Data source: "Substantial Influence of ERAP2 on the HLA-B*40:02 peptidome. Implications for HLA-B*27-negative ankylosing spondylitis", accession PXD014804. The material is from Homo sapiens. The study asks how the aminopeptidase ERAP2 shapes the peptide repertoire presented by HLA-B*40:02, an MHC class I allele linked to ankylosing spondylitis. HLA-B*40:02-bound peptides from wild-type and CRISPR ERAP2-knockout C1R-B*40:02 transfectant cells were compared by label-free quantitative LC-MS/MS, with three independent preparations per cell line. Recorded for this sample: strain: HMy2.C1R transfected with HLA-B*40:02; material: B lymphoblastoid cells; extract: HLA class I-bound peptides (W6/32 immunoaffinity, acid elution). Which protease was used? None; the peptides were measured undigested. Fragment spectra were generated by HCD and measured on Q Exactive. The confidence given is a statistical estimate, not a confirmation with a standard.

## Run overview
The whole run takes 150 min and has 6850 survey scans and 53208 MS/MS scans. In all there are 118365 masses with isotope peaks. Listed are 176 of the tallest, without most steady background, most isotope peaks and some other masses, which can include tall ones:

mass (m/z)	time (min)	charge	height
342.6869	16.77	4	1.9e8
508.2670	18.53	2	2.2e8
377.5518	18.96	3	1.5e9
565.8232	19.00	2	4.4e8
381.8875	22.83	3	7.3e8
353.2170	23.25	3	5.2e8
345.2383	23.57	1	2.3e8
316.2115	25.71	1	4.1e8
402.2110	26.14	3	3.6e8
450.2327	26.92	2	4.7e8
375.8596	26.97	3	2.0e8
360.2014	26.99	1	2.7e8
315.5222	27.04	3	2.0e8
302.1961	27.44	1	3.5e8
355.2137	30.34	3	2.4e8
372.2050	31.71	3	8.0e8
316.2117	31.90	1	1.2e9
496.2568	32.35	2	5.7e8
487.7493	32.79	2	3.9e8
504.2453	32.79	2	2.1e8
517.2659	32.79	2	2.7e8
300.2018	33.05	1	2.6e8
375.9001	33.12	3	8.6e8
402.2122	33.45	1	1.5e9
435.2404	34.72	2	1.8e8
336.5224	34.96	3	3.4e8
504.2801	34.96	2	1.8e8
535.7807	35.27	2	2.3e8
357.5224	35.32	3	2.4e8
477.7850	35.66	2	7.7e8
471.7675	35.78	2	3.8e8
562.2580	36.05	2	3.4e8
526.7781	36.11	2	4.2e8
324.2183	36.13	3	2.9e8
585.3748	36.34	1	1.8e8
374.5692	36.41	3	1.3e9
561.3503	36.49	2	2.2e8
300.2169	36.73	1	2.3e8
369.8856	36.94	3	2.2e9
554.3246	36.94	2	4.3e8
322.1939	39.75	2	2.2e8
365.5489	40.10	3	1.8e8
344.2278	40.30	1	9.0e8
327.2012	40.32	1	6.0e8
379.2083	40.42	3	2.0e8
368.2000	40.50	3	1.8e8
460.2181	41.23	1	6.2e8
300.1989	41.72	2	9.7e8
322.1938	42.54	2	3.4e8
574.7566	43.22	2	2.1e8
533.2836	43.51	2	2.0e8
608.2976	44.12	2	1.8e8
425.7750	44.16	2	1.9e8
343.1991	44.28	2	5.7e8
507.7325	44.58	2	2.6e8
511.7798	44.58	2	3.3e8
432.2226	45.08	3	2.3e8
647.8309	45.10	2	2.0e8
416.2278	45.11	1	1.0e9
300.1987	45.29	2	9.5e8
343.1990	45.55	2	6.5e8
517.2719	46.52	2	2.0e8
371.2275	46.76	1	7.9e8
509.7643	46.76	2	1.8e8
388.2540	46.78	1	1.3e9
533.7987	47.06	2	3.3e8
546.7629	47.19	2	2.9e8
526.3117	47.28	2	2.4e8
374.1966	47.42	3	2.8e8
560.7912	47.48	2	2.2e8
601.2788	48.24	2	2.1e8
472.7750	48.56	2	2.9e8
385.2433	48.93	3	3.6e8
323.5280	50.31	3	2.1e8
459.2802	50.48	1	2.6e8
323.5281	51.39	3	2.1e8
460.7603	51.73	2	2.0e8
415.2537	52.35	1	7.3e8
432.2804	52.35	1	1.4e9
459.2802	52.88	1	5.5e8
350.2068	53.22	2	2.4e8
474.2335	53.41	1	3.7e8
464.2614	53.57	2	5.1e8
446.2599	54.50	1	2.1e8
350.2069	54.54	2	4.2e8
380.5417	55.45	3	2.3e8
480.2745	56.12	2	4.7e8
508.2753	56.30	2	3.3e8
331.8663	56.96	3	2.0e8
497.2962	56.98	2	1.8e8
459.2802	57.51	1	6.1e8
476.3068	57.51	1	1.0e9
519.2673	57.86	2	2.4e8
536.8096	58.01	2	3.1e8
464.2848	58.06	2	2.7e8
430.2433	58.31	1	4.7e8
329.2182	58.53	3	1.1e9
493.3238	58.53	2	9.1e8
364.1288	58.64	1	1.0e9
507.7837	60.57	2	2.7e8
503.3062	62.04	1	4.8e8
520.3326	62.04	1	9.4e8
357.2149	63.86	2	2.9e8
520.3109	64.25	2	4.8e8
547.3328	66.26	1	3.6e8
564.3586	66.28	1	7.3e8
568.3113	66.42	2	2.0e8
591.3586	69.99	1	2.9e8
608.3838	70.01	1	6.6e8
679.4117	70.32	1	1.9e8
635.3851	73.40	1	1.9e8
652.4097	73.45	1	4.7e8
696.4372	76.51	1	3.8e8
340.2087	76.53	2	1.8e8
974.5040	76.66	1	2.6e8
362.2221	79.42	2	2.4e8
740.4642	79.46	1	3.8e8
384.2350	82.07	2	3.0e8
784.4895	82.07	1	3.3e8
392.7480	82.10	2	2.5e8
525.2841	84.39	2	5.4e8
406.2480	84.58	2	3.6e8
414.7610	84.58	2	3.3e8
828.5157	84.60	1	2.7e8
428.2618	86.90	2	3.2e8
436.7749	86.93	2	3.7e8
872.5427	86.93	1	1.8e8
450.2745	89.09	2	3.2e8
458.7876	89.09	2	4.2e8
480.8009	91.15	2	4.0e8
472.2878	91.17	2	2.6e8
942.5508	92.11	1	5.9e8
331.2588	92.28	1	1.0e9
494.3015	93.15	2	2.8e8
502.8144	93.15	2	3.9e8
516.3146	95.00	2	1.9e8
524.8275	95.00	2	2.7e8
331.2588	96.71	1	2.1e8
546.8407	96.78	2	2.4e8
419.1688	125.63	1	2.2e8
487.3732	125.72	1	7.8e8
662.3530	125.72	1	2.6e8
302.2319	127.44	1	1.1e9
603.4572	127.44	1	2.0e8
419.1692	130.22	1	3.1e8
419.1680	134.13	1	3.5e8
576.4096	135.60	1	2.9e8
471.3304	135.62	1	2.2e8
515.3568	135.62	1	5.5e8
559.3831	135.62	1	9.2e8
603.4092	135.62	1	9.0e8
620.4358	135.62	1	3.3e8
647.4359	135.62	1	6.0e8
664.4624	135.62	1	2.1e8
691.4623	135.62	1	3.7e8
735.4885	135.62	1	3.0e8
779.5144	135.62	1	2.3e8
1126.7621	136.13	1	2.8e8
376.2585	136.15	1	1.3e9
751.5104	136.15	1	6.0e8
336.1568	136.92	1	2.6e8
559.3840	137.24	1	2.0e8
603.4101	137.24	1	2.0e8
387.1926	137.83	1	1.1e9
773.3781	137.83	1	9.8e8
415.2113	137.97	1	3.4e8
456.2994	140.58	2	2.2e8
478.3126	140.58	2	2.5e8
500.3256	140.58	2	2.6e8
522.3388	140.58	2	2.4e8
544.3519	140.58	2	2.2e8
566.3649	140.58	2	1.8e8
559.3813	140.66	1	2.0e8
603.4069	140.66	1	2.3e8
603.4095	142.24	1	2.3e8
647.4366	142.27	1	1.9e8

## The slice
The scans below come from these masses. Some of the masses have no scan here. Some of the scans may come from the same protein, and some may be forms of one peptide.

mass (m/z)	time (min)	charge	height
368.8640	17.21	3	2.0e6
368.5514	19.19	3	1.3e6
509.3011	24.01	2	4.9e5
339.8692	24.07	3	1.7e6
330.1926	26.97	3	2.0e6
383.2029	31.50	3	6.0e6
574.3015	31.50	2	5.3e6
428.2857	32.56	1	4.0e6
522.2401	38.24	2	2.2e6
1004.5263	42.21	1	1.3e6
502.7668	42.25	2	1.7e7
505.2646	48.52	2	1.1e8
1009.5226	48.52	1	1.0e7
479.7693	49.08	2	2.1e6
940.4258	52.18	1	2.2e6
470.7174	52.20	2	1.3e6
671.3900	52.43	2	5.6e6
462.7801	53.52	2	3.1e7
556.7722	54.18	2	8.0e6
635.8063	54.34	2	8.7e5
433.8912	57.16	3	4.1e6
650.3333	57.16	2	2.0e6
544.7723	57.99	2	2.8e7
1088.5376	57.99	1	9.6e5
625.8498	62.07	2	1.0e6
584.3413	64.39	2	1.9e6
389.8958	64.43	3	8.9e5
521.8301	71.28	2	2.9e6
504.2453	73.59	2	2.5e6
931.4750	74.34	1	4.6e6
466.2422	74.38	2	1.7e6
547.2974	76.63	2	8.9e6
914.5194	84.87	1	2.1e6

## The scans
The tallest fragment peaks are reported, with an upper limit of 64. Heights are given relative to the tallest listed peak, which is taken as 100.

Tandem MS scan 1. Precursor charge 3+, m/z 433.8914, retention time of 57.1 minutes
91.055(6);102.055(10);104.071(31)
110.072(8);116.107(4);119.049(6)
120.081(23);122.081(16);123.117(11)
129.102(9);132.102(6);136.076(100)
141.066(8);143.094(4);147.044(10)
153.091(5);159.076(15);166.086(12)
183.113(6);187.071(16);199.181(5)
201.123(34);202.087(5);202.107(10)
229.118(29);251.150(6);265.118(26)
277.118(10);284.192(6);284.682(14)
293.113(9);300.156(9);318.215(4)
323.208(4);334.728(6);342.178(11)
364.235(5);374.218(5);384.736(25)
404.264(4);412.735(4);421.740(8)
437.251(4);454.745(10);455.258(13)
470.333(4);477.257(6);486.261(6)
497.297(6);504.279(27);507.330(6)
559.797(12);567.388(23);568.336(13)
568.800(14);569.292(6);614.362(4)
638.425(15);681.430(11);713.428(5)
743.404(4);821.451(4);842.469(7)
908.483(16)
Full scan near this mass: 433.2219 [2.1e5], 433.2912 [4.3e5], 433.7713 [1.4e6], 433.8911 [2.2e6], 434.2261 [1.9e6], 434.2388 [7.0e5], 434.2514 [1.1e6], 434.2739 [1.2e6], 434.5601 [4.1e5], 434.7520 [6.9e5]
Annotation: y1 = 166.086 | y6 = 821.451 | y7 = 908.483 | y7^2 = 454.745 | y8^2 = 504.279 | y9^2 = 568.800 | b2 = 293.113 | y2-H2O = 277.118 | y9-H2O^2 = 559.797 | a2 = 265.118 | imm(E) = 102.055 | imm(F) = 120.081 | imm(Y) = 136.076
Sequence: YEVSLREKEF
How sure: 99%
Source protein: DNA damage-binding protein 1 (DDB1, Q16531)
Apparently also in the isolation window: VEAPPKIL [z=2] - y1 = 132.102 | b2 = 229.118 | b3 = 300.156 | y4 = 470.333 | y5 = 567.388 | y6 = 638.425

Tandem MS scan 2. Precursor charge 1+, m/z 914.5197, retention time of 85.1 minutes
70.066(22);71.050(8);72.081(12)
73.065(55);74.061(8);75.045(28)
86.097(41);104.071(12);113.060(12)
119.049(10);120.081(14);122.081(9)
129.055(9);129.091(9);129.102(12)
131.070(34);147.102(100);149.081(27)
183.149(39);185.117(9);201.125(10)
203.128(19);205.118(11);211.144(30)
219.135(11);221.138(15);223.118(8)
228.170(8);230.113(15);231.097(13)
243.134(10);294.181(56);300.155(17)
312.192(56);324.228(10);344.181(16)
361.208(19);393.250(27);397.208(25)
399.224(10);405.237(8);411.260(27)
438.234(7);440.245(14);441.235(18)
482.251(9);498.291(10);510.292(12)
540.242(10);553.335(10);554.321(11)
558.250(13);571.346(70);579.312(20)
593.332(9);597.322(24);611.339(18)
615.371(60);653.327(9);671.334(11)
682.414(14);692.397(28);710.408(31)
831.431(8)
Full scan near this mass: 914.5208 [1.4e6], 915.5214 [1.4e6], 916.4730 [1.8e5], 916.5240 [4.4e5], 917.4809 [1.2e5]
Annotation: y2 = 205.118 | y4 = 405.237 | y6 = 615.371 | b3 = 300.155 | b4 = 397.208 | b5 = 510.292 | b6 = 611.339 | b7 = 710.408 | b6-H2O = 593.332 | b7-H2O = 692.397 | a7 = 682.414 | internal-PIT-H2O = 294.181 | internal-PIT = 312.192 | internal-LPI = 324.228 | internal-PITV = 411.260 | internal-PITVS = 498.291 | imm(P) = 70.066 | imm(V) = 72.081 | imm(T) = 74.061 | imm(L/I) = 86.097
Sequence: GELPITVSV
How sure: 98%
Source protein: WD repeat-containing protein 19 (WDR19, Q8NEZ3)

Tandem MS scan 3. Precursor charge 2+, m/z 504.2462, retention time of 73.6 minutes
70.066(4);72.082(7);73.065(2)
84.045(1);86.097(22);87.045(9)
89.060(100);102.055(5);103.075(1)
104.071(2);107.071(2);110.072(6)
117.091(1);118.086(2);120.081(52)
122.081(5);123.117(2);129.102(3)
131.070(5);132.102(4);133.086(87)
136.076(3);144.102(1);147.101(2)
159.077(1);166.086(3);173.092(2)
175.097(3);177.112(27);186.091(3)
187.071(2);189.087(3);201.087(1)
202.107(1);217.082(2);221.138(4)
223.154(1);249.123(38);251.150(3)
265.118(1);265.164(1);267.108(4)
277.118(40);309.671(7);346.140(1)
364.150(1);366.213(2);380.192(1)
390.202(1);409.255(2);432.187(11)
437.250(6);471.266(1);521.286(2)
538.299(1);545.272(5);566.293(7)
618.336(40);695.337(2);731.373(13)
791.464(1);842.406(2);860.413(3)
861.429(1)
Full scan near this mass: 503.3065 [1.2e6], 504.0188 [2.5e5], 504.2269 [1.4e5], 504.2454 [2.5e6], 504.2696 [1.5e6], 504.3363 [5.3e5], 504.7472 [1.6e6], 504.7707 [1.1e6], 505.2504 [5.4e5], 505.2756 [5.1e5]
Annotation: y1 = 166.086 | y3 = 432.187 | y4 = 545.272 | y6 = 731.373 | y7 = 860.413 | b2 = 277.118 | b3 = 364.150 | b7 = 842.406 | b3-H2O = 346.140 | a2 = 249.123 | internal-IHE = 380.192 | internal-SVIH = 437.250 | imm(V) = 72.082 | imm(E-H2O) = 84.045 | imm(L/I) = 86.097 | imm(E) = 102.055 | imm(H) = 110.072 | imm(F) = 120.081
Sequence: FESVIHEF
How sure: 99%
Source protein: Dolichyl-diphosphooligosaccharide--protein glycosyltransferase subunit STT3A (STT3A, P46977)

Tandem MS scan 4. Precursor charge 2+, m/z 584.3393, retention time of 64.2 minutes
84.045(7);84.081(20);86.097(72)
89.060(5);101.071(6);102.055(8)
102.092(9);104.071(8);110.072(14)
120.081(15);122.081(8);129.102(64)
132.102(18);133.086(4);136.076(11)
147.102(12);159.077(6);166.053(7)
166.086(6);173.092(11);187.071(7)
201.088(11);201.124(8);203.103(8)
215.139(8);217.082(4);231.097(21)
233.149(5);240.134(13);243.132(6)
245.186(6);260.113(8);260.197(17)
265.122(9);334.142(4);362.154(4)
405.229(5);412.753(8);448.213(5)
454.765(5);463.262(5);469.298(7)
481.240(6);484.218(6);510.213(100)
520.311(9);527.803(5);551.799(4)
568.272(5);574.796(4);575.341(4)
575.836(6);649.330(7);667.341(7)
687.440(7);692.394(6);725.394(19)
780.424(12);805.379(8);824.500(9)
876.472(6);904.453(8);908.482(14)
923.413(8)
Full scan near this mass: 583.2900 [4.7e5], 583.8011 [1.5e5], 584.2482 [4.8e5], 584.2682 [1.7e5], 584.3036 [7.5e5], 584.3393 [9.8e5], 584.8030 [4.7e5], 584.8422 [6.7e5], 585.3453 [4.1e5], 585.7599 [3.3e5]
Annotation: y1 = 132.102 | y2 = 260.197 | y6 = 687.440 | y7 = 824.500 | y7^2 = 412.753 | y8^2 = 469.298 | b2 = 231.097 | b4 = 481.240 | b5 = 568.272 | b6 = 667.341 | b7 = 780.424 | b8 = 908.482 | b6-H2O = 649.330 | a2 = 203.103 | imm(E-H2O) = 84.045 | imm(K-NH3) = 84.081 | imm(L/I) = 86.097 | imm(Q) = 101.071 | imm(E) = 102.055 | imm(H) = 110.072
Sequence: TEIHSVLQKL
How sure: 99%
Source protein: Endoribonuclease ZC3H12A (ZC3H12A, Q5D1E8)

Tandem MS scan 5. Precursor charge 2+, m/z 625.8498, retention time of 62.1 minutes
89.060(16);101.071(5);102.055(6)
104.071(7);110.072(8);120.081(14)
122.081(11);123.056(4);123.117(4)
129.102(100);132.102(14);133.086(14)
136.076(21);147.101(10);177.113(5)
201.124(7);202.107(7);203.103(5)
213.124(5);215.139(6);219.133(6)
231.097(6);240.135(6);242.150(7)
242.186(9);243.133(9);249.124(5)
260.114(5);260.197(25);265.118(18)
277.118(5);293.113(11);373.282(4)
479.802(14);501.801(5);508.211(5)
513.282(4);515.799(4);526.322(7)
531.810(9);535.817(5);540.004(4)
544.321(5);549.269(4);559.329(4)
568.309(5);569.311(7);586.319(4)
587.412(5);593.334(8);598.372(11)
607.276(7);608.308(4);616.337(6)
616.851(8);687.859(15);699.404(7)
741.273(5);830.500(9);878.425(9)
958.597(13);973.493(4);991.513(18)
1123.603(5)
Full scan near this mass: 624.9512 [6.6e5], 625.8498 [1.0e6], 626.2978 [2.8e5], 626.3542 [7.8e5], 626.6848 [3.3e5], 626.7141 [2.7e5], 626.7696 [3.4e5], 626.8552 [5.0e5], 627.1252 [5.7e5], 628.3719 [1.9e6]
Annotation: y1 = 132.102 | y2 = 260.197 | y3 = 373.282 | y5 = 587.412 | y7 = 830.500 | y8 = 958.597 | y8^2 = 479.802 | y9^2 = 544.321 | b2 = 293.113 | b4 = 549.269 | b7 = 878.425 | b8 = 991.513 | y2-H2O = 242.186 | y9-NH3^2 = 535.817 | b8-H2O = 973.493 | a2 = 265.118 | prec-H2O^2 = 616.851 | imm(Q) = 101.071 | imm(E) = 102.055 | imm(Y) = 136.076
Sequence: YEKQDTLLKL
How sure: 90%
Source protein: Dolichyl-diphosphooligosaccharide--protein glycosyltransferase subunit STT3A (STT3A, P46977)

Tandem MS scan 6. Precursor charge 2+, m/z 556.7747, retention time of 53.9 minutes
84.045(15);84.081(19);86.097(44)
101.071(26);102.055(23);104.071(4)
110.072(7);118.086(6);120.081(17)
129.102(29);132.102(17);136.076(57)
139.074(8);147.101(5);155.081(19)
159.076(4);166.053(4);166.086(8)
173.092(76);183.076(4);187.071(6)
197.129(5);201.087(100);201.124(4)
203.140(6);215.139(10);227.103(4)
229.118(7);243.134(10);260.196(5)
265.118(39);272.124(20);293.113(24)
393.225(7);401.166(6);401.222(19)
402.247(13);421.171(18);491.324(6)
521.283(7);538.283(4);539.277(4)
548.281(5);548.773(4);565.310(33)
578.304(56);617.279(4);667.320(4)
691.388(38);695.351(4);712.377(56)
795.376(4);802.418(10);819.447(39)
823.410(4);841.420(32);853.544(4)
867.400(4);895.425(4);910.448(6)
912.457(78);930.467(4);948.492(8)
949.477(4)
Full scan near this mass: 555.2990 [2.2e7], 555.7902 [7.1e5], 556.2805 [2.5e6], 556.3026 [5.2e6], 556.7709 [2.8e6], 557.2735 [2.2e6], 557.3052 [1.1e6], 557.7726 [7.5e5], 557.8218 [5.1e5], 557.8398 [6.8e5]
Annotation: y1 = 118.086 | y3 = 402.247 | y4 = 565.310 | y5 = 712.377 | y6 = 841.420 | y7 = 912.457 | b2 = 201.087 | b3 = 272.124 | b4 = 401.166 | b7 = 867.400 | y2-NH3 = 229.118 | y4-NH3 = 548.281 | y5-NH3 = 695.351 | y6-H2O = 823.410 | y7-NH3 = 895.425 | b2-H2O = 183.076 | a2 = 173.092 | imm(E-H2O) = 84.045 | imm(Q) = 101.071 | imm(E) = 102.055 | imm(F) = 120.081 | imm(Y) = 136.076
Sequence: AEAEFYRQV
How sure: 99%
Source protein: BCL-6 corepressor (BCOR, Q6W2J9)

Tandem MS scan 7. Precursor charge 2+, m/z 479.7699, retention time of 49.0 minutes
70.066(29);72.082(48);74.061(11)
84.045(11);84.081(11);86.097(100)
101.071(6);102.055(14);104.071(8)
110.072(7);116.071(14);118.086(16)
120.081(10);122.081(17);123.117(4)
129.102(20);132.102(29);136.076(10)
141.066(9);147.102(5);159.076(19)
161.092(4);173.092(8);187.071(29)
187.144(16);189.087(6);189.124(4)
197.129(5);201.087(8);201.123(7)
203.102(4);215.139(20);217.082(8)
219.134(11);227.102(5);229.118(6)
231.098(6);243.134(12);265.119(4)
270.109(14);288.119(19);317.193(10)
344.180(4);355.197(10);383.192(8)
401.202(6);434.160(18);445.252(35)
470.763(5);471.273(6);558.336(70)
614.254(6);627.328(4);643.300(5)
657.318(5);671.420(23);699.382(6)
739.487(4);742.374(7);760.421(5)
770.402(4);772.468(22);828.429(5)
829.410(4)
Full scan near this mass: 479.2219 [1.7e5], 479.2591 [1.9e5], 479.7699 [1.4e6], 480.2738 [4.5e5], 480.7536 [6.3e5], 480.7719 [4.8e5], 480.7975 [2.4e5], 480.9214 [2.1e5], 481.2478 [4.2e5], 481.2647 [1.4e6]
Annotation: y2 = 161.092 | y3 = 317.193 | y4 = 445.252 | y5 = 558.336 | y6 = 671.420 | y7 = 772.468 | b2 = 187.071 | b3 = 288.119 | b4 = 401.202 | b3-H2O = 270.109 | b4-H2O = 383.192 | a2 = 159.076 | prec-H2O^2 = 470.763 | internal-TL-CO = 187.144 | internal-TL-H2O = 197.129 | internal-ET-CO = 203.102 | internal-TL = 215.139 | internal-ET = 231.098 | internal-ETL = 344.180 | imm(T) = 74.061 | imm(E-H2O) = 84.045 | imm(L/I) = 86.097 | imm(Q) = 101.071 | imm(E) = 102.055
Sequence: GETLLQRAA
How sure: 99%
Source protein: BCL-6 corepressor (BCOR, Q6W2J9) (or a close relative)

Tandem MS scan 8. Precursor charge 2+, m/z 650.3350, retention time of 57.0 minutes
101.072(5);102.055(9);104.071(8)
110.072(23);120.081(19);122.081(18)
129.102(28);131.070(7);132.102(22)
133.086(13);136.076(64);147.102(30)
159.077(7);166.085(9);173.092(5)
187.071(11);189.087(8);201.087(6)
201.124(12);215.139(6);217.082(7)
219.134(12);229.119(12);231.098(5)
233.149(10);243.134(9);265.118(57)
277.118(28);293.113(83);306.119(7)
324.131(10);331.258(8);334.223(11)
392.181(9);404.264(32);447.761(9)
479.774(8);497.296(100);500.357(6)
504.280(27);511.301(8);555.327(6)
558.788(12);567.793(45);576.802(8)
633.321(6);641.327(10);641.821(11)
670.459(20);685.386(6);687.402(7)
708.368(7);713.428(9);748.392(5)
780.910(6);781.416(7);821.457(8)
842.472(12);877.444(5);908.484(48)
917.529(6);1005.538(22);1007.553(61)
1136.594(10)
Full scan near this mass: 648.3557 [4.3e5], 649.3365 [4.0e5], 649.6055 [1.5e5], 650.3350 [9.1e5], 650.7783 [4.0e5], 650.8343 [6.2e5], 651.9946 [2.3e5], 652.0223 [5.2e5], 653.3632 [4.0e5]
The same neutral mass as scan 1, in a different charge state and at about the same time. Shared peaks include that scan's b2, y1, y6, y7 and y8^2.
Annotation: y1 = 166.085 | y5 = 708.368 | y6 = 821.457 | y7 = 908.484 | y8 = 1007.553 | y8^2 = 504.280 | y9 = 1136.594 | b2 = 293.113 | b3 = 392.181 | b6 = 748.392 | b7 = 877.444 | b8 = 1005.538 | b9^2 = 567.793 | y2-H2O = 277.118 | b9-H2O^2 = 558.788 | a2 = 265.118 | prec-H2O^2 = 641.327 | prec-NH3^2 = 641.821 | internal-SL = 201.124 | internal-EV = 229.119 | imm(E) = 102.055 | imm(F) = 120.081 | imm(Y) = 136.076
Sequence: YEVSLREKEF
How sure: 99%
Source protein: DNA damage-binding protein 1 (DDB1, Q16531)

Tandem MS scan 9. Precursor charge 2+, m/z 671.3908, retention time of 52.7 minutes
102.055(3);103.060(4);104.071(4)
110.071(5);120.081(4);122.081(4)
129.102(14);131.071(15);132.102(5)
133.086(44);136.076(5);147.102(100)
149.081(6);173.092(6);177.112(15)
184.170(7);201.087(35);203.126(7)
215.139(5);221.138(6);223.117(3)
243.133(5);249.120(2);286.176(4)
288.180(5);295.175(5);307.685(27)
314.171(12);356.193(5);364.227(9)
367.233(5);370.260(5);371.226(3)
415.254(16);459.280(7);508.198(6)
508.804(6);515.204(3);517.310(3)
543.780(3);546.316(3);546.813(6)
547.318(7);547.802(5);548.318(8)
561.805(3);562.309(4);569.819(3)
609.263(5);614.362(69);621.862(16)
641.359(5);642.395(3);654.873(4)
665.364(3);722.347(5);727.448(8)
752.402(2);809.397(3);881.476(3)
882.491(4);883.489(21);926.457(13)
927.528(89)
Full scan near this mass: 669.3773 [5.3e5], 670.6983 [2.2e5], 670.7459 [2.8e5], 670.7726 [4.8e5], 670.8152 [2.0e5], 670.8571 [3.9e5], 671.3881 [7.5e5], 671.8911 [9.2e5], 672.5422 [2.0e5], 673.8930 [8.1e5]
Annotation: -
Sequence: no peptide assigned

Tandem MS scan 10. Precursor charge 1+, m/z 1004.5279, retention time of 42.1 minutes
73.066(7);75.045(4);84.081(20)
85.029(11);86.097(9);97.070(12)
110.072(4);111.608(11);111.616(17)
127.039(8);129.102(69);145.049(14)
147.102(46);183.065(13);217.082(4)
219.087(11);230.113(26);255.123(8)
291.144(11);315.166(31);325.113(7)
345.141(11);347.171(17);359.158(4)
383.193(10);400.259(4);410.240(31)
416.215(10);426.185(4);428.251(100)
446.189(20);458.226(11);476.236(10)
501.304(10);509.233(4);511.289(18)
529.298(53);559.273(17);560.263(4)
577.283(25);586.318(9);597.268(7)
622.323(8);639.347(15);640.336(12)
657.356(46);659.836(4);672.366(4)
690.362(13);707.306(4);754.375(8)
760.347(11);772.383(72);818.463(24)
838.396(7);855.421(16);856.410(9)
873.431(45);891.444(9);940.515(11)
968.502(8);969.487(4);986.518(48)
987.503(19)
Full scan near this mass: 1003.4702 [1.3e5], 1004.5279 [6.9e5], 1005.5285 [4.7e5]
Annotation: y4 = 476.236 | y5 = 577.283 | y6 = 690.362 | y7 = 818.463 | b3 = 315.166 | b4 = 428.251 | b5 = 529.298 | b6 = 657.356 | b7 = 772.383 | b8 = 873.431 | y4-H2O = 458.226 | y5-H2O = 559.273 | b4-H2O = 410.240 | b5-H2O = 511.289 | b6-H2O = 639.347 | b6-NH3 = 640.336 | b7-H2O = 754.375 | b8-H2O = 855.421 | b8-NH3 = 856.410 | a4 = 400.259 | a5 = 501.304 | prec-H2O = 986.518 | prec-NH3 = 987.503 | internal-DT = 217.082 | internal-TQ = 230.113 | internal-TQD = 345.141 | internal-TQDT = 446.189 | imm(K-NH3) = 84.081 | imm(L/I) = 86.097
Sequence: GEKITQDTL
How sure: 99%
Source protein: U3 small nucleolar RNA-associated protein 15 homolog (UTP15, Q8TED0)

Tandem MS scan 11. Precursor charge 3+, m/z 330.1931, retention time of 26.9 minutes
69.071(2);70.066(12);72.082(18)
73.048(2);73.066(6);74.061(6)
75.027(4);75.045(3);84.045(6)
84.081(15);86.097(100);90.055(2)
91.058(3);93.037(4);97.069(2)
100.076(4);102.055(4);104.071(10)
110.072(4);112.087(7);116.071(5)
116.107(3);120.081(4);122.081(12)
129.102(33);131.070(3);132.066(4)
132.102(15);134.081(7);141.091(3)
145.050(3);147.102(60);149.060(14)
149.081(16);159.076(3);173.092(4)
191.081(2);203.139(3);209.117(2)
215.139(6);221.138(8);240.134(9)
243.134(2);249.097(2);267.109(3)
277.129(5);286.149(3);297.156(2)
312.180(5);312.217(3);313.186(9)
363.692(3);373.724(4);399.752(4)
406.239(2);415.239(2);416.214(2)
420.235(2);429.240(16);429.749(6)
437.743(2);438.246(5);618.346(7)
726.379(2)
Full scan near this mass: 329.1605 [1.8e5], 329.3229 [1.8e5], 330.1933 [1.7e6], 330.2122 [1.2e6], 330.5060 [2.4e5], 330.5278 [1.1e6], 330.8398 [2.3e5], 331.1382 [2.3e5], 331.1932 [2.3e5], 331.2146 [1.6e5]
Annotation: y1 = 132.102 | y2 = 203.139 | y6 = 618.346 | y7^2 = 373.724 | y8^2 = 438.246 | b2 = 243.134 | b8^2 = 429.240 | b8-H2O^2 = 420.235 | a2 = 215.139 | internal-ADKT = 416.214 | imm(T) = 74.061 | imm(E-H2O) = 84.045 | imm(K-NH3) = 84.081 | imm(L/I) = 86.097 | imm(E) = 102.055
Sequence: LEKADKTAL
How sure: 98%
Source protein: Cyclin-T1 (CCNT1, O60563)

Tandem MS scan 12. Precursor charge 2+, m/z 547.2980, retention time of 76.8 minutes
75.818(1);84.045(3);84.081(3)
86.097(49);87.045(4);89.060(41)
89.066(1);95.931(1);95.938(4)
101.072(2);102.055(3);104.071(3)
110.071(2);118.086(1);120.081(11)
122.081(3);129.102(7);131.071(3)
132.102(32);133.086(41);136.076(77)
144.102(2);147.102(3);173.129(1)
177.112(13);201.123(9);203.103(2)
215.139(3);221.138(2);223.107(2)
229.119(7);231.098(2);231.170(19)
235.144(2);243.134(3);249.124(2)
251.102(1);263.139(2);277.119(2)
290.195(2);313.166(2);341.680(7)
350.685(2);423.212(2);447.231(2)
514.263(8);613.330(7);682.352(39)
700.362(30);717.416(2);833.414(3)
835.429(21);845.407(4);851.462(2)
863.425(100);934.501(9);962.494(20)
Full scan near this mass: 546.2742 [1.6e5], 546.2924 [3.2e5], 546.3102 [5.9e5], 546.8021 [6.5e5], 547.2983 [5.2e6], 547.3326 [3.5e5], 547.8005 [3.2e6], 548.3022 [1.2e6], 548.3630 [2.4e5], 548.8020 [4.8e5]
Annotation: y1 = 132.102 | y2 = 231.170 | b4 = 514.263 | b5 = 613.330 | b6 = 700.362 | b6^2 = 350.685 | b7 = 863.425 | b8 = 962.494 | b4-NH3^2 = 249.124 | b6-H2O = 682.352 | b6-H2O^2 = 341.680 | b7-H2O = 845.407 | b7-H2O^2 = 423.212 | a7 = 835.429 | a8 = 934.501 | internal-LD-CO = 201.123 | internal-EL-CO = 215.139 | internal-SY-CO = 223.107 | internal-LD = 229.119 | internal-YV-CO = 235.144 | internal-EL = 243.134 | internal-SY = 251.102 | internal-YV = 263.139 | imm(E-H2O) = 84.045 | imm(L/I) = 86.097 | imm(E) = 102.055 | imm(Y) = 136.076
Sequence: RELDVSYVL
How sure: 98%
Source protein: Dolichyl-diphosphooligosaccharide--protein glycosyltransferase subunit STT3A (STT3A, P46977)

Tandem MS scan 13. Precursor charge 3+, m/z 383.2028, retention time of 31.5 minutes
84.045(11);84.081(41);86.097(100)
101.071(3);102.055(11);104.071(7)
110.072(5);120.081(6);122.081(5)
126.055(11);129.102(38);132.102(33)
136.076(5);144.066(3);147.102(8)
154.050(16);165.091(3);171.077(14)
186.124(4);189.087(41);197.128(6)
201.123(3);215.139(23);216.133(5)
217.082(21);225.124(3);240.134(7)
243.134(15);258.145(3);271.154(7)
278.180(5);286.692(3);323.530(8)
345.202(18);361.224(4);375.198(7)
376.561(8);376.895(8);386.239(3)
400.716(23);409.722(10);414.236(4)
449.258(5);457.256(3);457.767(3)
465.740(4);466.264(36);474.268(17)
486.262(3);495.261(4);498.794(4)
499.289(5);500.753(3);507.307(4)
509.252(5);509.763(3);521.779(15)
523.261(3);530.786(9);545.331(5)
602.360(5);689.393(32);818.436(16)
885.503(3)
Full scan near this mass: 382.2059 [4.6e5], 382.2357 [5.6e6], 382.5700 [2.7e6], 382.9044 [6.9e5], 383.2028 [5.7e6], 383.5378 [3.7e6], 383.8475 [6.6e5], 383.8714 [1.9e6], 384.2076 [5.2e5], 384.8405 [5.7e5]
Annotation: y3 = 375.198 | y4 = 474.268 | y5 = 602.360 | y6 = 689.393 | y6^2 = 345.202 | y7 = 818.436 | y7^2 = 409.722 | y8^2 = 466.264 | y9^2 = 530.786 | b2 = 217.082 | y7-H2O^2 = 400.716 | y8-H2O^2 = 457.256 | y9-H2O^2 = 521.779 | a2 = 189.087 | internal-EI-CO = 215.139 | internal-SK = 216.133 | internal-EI-H2O = 225.124 | internal-EI = 243.134 | imm(E-H2O) = 84.045 | imm(K-NH3) = 84.081 | imm(L/I) = 86.097 | imm(E) = 102.055
Sequence: SEIESKVREA
How sure: 99%
Source protein: Clathrin interactor 1 (CLINT1, Q14677)

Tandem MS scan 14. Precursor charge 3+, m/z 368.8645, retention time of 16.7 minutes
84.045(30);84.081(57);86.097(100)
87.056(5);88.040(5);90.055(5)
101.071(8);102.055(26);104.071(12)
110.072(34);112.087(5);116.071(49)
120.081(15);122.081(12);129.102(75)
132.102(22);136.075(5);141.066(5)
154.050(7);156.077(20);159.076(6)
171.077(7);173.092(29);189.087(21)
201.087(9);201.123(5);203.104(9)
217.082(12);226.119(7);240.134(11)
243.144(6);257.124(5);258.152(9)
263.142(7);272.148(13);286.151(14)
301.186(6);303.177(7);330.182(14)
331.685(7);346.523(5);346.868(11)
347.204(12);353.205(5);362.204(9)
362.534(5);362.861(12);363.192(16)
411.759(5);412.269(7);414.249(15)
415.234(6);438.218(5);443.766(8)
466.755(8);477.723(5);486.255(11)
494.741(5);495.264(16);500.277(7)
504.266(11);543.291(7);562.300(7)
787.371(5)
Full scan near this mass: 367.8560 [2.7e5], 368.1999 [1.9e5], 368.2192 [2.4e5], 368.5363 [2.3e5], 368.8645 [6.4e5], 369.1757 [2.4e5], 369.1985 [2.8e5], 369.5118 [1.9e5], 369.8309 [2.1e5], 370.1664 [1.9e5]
Annotation: y1 = 116.071 | y2 = 173.092 | y3 = 301.186 | y4 = 415.234 | y5 = 562.300 | b2 = 286.151 | b3 = 414.249 | b4 = 543.291 | b4^2 = 272.148 | b7^2 = 466.755 | b8^2 = 495.264 | b4-H2O^2 = 263.142 | b6-NH3 = 787.371 | b8-H2O^2 = 486.255 | a2 = 258.152 | prec-H2O^3 = 362.861 | prec-NH3^3 = 363.192 | imm(E-H2O) = 84.045 | imm(K-NH3) = 84.081 | imm(N) = 87.056 | imm(E) = 102.055 | imm(R-NH3) = 112.087 | imm(F) = 120.081
Sequence: REKEFNKGP
How sure: 99%
Source protein: DNA damage-binding protein 1 (DDB1, Q16531)

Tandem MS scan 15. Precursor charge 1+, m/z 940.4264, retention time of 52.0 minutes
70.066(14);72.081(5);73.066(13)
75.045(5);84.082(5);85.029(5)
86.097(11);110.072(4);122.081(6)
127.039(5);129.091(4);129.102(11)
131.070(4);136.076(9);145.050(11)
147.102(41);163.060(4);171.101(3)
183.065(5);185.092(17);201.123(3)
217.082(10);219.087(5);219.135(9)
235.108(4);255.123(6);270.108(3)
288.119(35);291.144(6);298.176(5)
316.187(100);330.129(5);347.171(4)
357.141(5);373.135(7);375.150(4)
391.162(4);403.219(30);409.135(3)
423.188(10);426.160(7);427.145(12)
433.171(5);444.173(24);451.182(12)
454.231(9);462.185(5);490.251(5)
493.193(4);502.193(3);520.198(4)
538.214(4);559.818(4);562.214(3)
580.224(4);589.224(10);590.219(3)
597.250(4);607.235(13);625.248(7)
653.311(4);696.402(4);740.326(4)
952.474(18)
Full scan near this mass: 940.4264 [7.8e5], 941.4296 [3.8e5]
Annotation: y2 = 219.135 | y3 = 316.187 | y4 = 403.219 | y5 = 490.251 | y6 = 653.311 | b2 = 217.082 | b3 = 288.119 | b4 = 451.182 | b5 = 538.214 | b6 = 625.248 | y2-H2O = 201.123 | y3-H2O = 298.176 | b4-H2O = 433.171 | b6-H2O = 607.235 | a4 = 423.188 | a6 = 597.250 | internal-SP = 185.092 | internal-AY = 235.108 | imm(P) = 70.066 | imm(L/I) = 86.097 | imm(Y) = 136.076
Sequence: SEAYSSPSI
How sure: 99%
Source protein: Dolichyl-diphosphooligosaccharide--protein glycosyltransferase subunit STT3A (STT3A, P46977)

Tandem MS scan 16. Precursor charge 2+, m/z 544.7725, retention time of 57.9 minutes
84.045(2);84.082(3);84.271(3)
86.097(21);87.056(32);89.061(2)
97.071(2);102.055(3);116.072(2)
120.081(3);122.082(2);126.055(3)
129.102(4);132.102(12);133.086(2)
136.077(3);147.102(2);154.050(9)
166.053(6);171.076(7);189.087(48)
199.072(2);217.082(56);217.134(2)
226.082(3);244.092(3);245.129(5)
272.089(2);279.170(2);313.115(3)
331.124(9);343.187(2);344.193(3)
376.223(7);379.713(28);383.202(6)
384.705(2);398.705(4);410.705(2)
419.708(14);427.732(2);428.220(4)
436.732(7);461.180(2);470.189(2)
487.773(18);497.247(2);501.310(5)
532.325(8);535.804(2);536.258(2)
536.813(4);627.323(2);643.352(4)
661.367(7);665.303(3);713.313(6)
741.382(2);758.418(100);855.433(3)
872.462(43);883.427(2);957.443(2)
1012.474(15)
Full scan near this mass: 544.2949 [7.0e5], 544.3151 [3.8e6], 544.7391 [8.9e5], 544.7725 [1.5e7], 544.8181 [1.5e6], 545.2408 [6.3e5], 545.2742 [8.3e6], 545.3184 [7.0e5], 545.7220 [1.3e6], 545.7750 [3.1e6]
Annotation: y1 = 132.102 | y2 = 279.170 | y3 = 376.223 | y4 = 532.325 | y5 = 661.367 | y6 = 758.418 | y6^2 = 379.713 | y7 = 872.462 | y7^2 = 436.732 | b2 = 217.082 | b3 = 331.124 | b8 = 957.443 | y5-H2O = 643.352 | y7-NH3 = 855.433 | y7-H2O^2 = 427.732 | y7-NH3^2 = 428.220 | b2-H2O = 199.072 | b3-H2O = 313.115 | a2 = 189.087 | prec-NH3^2 = 536.258 | internal-PF-CO = 217.134 | internal-EN-H2O = 226.082 | internal-EN = 244.092 | internal-PF = 245.129 | internal-PER = 383.202 | internal-ENPE = 470.189 | internal-NPER = 497.247 | internal-PERPF = 627.323 | imm(E-H2O) = 84.045 | imm(L/I) = 86.097 | imm(N) = 87.056 | imm(E) = 102.055 | imm(F) = 120.081
Sequence: SENPERPFL
How sure: 99%
Source protein: Cyclin-T1 (CCNT1, O60563)

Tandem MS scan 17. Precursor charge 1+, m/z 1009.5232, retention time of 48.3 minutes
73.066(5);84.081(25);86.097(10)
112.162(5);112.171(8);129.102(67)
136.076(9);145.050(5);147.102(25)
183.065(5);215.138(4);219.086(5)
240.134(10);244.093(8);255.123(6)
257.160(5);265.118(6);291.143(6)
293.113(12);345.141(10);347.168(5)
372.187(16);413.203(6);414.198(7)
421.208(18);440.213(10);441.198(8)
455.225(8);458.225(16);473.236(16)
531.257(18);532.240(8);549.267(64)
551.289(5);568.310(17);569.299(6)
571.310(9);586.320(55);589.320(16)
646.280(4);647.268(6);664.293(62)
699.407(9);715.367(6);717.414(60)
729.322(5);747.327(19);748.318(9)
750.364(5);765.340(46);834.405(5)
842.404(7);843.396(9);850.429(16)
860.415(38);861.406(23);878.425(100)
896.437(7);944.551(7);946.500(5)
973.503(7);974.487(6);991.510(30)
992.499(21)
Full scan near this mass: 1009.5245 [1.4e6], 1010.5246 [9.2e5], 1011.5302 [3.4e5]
Relative to scan 5, the neutral mass is about 241.17 Da lighter. Recurring here: that scan's b2, b4 and b7. Moved by the same mass: scan 5's y7 to 589.320 (y5 here), y8 to 717.414 (y6 here).
Annotation: y5 = 589.320 | y6 = 717.414 | b2 = 293.113 | b3 = 421.208 | b4 = 549.267 | b5 = 664.293 | b6 = 765.340 | b7 = 878.425 | y5-H2O = 571.310 | y6-H2O = 699.407 | b4-H2O = 531.257 | b4-NH3 = 532.240 | b5-H2O = 646.280 | b5-NH3 = 647.268 | b6-H2O = 747.327 | b6-NH3 = 748.318 | b7-H2O = 860.415 | b7-NH3 = 861.406 | a2 = 265.118 | a7 = 850.429 | prec-H2O = 991.510 | prec-NH3 = 992.499 | internal-TL = 215.138 | internal-QD = 244.093 | internal-KQ = 257.160 | internal-QDT = 345.141 | internal-KQD = 372.187 | internal-QDTL = 458.225 | internal-KQDT = 473.236 | imm(K-NH3) = 84.081 | imm(L/I) = 86.097 | imm(Y) = 136.076
Sequence: YEKQDTLL
How sure: 99%
Source protein: Dolichyl-diphosphooligosaccharide--protein glycosyltransferase subunit STT3A (STT3A, P46977)

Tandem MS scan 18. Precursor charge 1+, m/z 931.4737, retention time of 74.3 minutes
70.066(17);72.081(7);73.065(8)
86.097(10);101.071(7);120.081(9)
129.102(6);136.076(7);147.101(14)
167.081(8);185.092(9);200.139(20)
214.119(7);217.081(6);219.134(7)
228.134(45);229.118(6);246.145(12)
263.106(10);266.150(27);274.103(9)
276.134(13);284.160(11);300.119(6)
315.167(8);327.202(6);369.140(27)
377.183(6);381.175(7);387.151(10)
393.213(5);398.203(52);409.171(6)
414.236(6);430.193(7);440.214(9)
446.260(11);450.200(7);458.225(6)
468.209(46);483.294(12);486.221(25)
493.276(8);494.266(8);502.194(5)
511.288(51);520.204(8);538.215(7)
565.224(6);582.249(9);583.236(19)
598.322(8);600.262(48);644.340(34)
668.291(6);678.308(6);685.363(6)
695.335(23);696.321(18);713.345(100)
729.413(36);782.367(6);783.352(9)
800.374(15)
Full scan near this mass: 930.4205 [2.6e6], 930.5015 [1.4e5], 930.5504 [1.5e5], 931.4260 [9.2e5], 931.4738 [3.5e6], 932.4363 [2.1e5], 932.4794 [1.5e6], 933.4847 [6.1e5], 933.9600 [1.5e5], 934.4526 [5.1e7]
Annotation: y2 = 219.134 | y4 = 446.260 | y7 = 729.413 | b3 = 300.119 | b4 = 387.151 | b5 = 486.221 | b6 = 600.262 | b7 = 713.345 | b8 = 800.374 | b4-H2O = 369.140 | b5-H2O = 468.209 | b6-H2O = 582.249 | b6-NH3 = 583.236 | b7-H2O = 695.335 | b7-NH3 = 696.321 | b8-H2O = 782.367 | b8-NH3 = 783.352 | a5 = 458.225 | internal-PS-H2O = 167.081 | internal-PS = 185.092 | internal-NI-CO = 200.139 | internal-VN = 214.119 | internal-NI = 228.134 | internal-PSV-H2O = 266.150 | internal-PSV = 284.160 | internal-NIS = 315.167 | internal-VNI = 327.202 | internal-PSVN = 398.203 | internal-SVNI = 414.236 | internal-PSVNI = 511.288 | internal-PSVNIS = 598.322 | imm(P) = 70.066 | imm(V) = 72.081 | imm(L/I) = 86.097
Sequence: SDPSVNISL
How sure: 99%
Source protein: Clathrin interactor 1 (CLINT1, Q14677)

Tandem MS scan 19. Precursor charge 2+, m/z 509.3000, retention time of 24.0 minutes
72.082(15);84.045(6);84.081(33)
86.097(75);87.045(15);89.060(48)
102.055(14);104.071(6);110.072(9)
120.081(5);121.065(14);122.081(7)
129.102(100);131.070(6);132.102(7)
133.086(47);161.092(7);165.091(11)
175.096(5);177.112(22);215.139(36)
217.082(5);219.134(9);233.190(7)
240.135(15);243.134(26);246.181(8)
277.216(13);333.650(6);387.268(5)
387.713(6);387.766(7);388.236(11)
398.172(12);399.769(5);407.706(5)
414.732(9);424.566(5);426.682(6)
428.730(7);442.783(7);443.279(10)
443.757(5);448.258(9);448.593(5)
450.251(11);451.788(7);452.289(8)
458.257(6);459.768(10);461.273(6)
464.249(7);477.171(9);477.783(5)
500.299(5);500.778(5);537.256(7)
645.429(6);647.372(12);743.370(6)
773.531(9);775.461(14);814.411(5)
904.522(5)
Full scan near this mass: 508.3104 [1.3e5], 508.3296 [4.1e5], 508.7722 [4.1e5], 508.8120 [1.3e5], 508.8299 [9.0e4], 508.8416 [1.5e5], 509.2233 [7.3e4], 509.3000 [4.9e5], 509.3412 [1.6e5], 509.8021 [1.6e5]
Annotation: y2 = 246.181 | y4 = 461.273 | y6 = 647.372 | y7 = 775.461 | y7^2 = 388.236 | b2 = 243.134 | b4 = 458.257 | y8-H2O^2 = 443.757 | a2 = 215.139 | prec-H2O^2 = 500.299 | imm(V) = 72.082 | imm(E-H2O) = 84.045 | imm(K-NH3) = 84.081 | imm(L/I) = 86.097 | imm(E) = 102.055
Sequence: LEKSVSQKV
How sure: 99%
Source protein: SNW domain-containing protein 1 (SNW1, Q13573)

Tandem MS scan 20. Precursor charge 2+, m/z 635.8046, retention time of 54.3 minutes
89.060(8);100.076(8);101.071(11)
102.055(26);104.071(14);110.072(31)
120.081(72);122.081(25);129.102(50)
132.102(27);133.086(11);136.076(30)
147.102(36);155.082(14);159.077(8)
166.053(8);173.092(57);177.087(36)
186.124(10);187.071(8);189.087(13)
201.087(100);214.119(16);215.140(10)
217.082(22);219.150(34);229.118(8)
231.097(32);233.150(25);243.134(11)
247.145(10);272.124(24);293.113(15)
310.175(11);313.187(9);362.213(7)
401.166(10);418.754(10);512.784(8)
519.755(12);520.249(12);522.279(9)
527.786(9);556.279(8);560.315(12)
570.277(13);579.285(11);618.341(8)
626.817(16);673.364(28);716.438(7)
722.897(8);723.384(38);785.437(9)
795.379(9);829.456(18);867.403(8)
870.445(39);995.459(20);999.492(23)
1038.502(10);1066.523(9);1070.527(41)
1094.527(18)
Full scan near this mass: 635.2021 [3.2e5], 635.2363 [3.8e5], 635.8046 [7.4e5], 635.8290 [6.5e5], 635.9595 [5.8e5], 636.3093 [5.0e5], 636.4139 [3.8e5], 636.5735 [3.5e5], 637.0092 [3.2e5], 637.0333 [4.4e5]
Against scan 6, this peptide measures about 158.06 Da heavier. Recurring here: scan 6's b2, b3, b4 and b7. Moved by the same mass: that scan's y3 to 560.315 (y5 here), y4 to 723.384 (y6 here), y5 to 870.445 (y7 here), y6 to 999.492 (y8 here), y7 to 1070.527 (y9 here).
Annotation: y2 = 177.087 | y5 = 560.315 | y6 = 723.384 | y7 = 870.445 | y8 = 999.492 | y9 = 1070.527 | b2 = 201.087 | b3 = 272.124 | b4 = 401.166 | b7 = 867.403 | b8 = 995.459 | b9 = 1094.527 | y2-H2O = 159.077 | a2 = 173.092 | imm(Q) = 101.071 | imm(E) = 102.055 | imm(F) = 120.081 | imm(Y) = 136.076
Sequence: AEAEFYRQVSA
How sure: 99%
Source protein: BCL-6 corepressor (BCOR, Q6W2J9)

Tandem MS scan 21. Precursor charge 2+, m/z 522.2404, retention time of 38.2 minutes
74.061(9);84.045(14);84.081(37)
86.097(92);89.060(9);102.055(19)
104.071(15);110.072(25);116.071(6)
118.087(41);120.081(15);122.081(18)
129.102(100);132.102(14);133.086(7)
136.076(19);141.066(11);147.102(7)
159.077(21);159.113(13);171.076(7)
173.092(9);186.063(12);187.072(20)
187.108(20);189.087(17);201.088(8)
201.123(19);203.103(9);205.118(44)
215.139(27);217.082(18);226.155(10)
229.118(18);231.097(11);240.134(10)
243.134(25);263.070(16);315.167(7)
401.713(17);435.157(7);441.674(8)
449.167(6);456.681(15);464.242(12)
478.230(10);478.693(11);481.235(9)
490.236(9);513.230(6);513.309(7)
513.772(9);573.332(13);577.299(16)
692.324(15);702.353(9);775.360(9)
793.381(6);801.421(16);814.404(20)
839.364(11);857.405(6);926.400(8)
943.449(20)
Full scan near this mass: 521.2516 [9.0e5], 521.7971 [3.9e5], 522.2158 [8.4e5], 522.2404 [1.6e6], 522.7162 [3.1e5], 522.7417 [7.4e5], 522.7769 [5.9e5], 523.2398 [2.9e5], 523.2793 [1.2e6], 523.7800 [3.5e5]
Annotation: y1 = 118.087 | y2 = 205.118 | y7 = 857.405 | b2 = 187.072 | b3 = 315.167 | b4 = 478.230 | b5 = 577.299 | b6 = 692.324 | b7 = 839.364 | b8 = 926.400 | y2-H2O = 187.108 | y4-H2O = 449.167 | b7-CH4SO = 775.360 | a2 = 159.077 | prec-H2O^2 = 513.230 | imm(E-H2O) = 84.045 | imm(K-NH3) = 84.081 | imm(E) = 102.055 | imm(Y) = 136.076
Sequence: GEKYVDM[Oxidation]SV
How sure: 99%
Source protein: ATP synthase peripheral stalk subunit OSCP, mitochondrial (ATP5PO, P48047)

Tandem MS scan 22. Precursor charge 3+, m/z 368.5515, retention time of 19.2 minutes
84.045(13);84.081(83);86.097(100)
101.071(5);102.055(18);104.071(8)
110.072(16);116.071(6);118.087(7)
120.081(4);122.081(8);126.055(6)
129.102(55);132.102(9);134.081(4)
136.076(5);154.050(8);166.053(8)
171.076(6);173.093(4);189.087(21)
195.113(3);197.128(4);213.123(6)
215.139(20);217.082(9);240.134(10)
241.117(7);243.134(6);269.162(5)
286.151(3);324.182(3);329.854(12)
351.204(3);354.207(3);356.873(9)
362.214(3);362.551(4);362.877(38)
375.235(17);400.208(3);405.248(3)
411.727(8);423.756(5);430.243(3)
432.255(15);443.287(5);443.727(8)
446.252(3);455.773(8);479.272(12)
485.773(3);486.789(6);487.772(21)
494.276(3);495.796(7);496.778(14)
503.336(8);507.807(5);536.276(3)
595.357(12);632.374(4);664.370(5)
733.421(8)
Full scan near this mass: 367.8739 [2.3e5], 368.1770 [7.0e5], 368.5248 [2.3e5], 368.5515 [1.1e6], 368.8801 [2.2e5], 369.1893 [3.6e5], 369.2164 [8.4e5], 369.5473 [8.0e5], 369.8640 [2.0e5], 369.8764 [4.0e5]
Annotation: y1 = 118.087 | y3 = 375.235 | y4 = 503.336 | y5 = 632.374 | y6 = 733.421 | y7^2 = 423.756 | y8-H2O^2 = 479.272 | b2-H2O = 240.134 | b2-NH3 = 241.117 | b3-NH3 = 354.207 | prec-H2O^3 = 362.551 | prec-NH3^3 = 362.877 | imm(E-H2O) = 84.045 | imm(K-NH3) = 84.081 | imm(L/I) = 86.097 | imm(E) = 102.055
Sequence: KEITEKTRV
How sure: 99%
Source protein: SNW domain-containing protein 1 (SNW1, Q13573)

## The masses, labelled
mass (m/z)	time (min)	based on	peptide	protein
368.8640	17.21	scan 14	REKEFNKGP	DDB1
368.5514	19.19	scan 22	KEITEKTRV	SNW1
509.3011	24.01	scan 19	LEKSVSQKV	SNW1
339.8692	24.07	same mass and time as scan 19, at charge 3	LEKSVSQKV	SNW1
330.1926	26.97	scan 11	LEKADKTAL	CCNT1
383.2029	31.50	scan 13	SEIESKVREA	CLINT1
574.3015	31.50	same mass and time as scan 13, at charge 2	SEIESKVREA	CLINT1
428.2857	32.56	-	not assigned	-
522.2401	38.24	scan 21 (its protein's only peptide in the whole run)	GEKYVDM[Oxidation]SV	ATP5PO (rests on one peptide)
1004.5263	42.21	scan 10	GEKITQDTL	UTP15
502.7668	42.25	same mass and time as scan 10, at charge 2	GEKITQDTL	UTP15
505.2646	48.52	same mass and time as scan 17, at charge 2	YEKQDTLL	STT3A
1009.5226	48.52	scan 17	YEKQDTLL	STT3A
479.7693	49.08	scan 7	GETLLQRAA	BCOR (or a close relative)
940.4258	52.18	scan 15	SEAYSSPSI	STT3A
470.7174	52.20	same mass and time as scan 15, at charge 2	SEAYSSPSI	STT3A
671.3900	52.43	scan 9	not assigned	-
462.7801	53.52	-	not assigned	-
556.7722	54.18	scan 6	AEAEFYRQV	BCOR
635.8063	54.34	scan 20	AEAEFYRQVSA	BCOR
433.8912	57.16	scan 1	YEVSLREKEF	DDB1
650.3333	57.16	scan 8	YEVSLREKEF	DDB1
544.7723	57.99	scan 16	SENPERPFL	CCNT1
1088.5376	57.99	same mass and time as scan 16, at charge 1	SENPERPFL	CCNT1
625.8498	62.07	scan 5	YEKQDTLLKL	STT3A
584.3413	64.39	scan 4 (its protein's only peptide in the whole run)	TEIHSVLQKL	ZC3H12A (rests on one peptide)
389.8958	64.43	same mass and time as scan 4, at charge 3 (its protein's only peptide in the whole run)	TEIHSVLQKL	ZC3H12A (rests on one peptide)
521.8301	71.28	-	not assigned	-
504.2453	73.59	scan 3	FESVIHEF	STT3A
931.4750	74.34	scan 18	SDPSVNISL	CLINT1
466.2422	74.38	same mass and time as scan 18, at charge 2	SDPSVNISL	CLINT1
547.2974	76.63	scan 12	RELDVSYVL	STT3A
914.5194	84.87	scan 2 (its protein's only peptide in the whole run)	GELPITVSV	WDR19 (rests on one peptide)

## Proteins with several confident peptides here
- Scans 1, 8 and 14: 2 peptides of DNA damage-binding protein 1 (DDB1, Q16531). These scans cover residues 193-206 of its 1140 residues.
- Scans 3, 5, 12, 15 and 17: 5 peptides of Dolichyl-diphosphooligosaccharide--protein glycosyltransferase subunit STT3A (STT3A, P46977). These scans cover residues 11-20, 41-48, 480-488 and 571-579 of its 705 residues.
- Scans 6, 7 and 20: 3 peptides of BCL-6 corepressor (BCOR, Q6W2J9). These scans cover residues 1463-1471 and 1693-1703 of its 1755 residues. 1 of the peptides could also come from a close relative.
- Scans 11 and 16: 2 peptides of Cyclin-T1 (CCNT1, O60563). These scans cover residues 444-460 of its 726 residues.
- Scans 13 and 18: 2 peptides of Clathrin interactor 1 (CLINT1, Q14677). These scans cover residues 22-31 and 478-486 of its 625 residues.
- Scans 19 and 22: 2 peptides of SNW domain-containing protein 1 (SNW1, Q13573). These scans cover residues 141-149 and 151-159 of its 536 residues.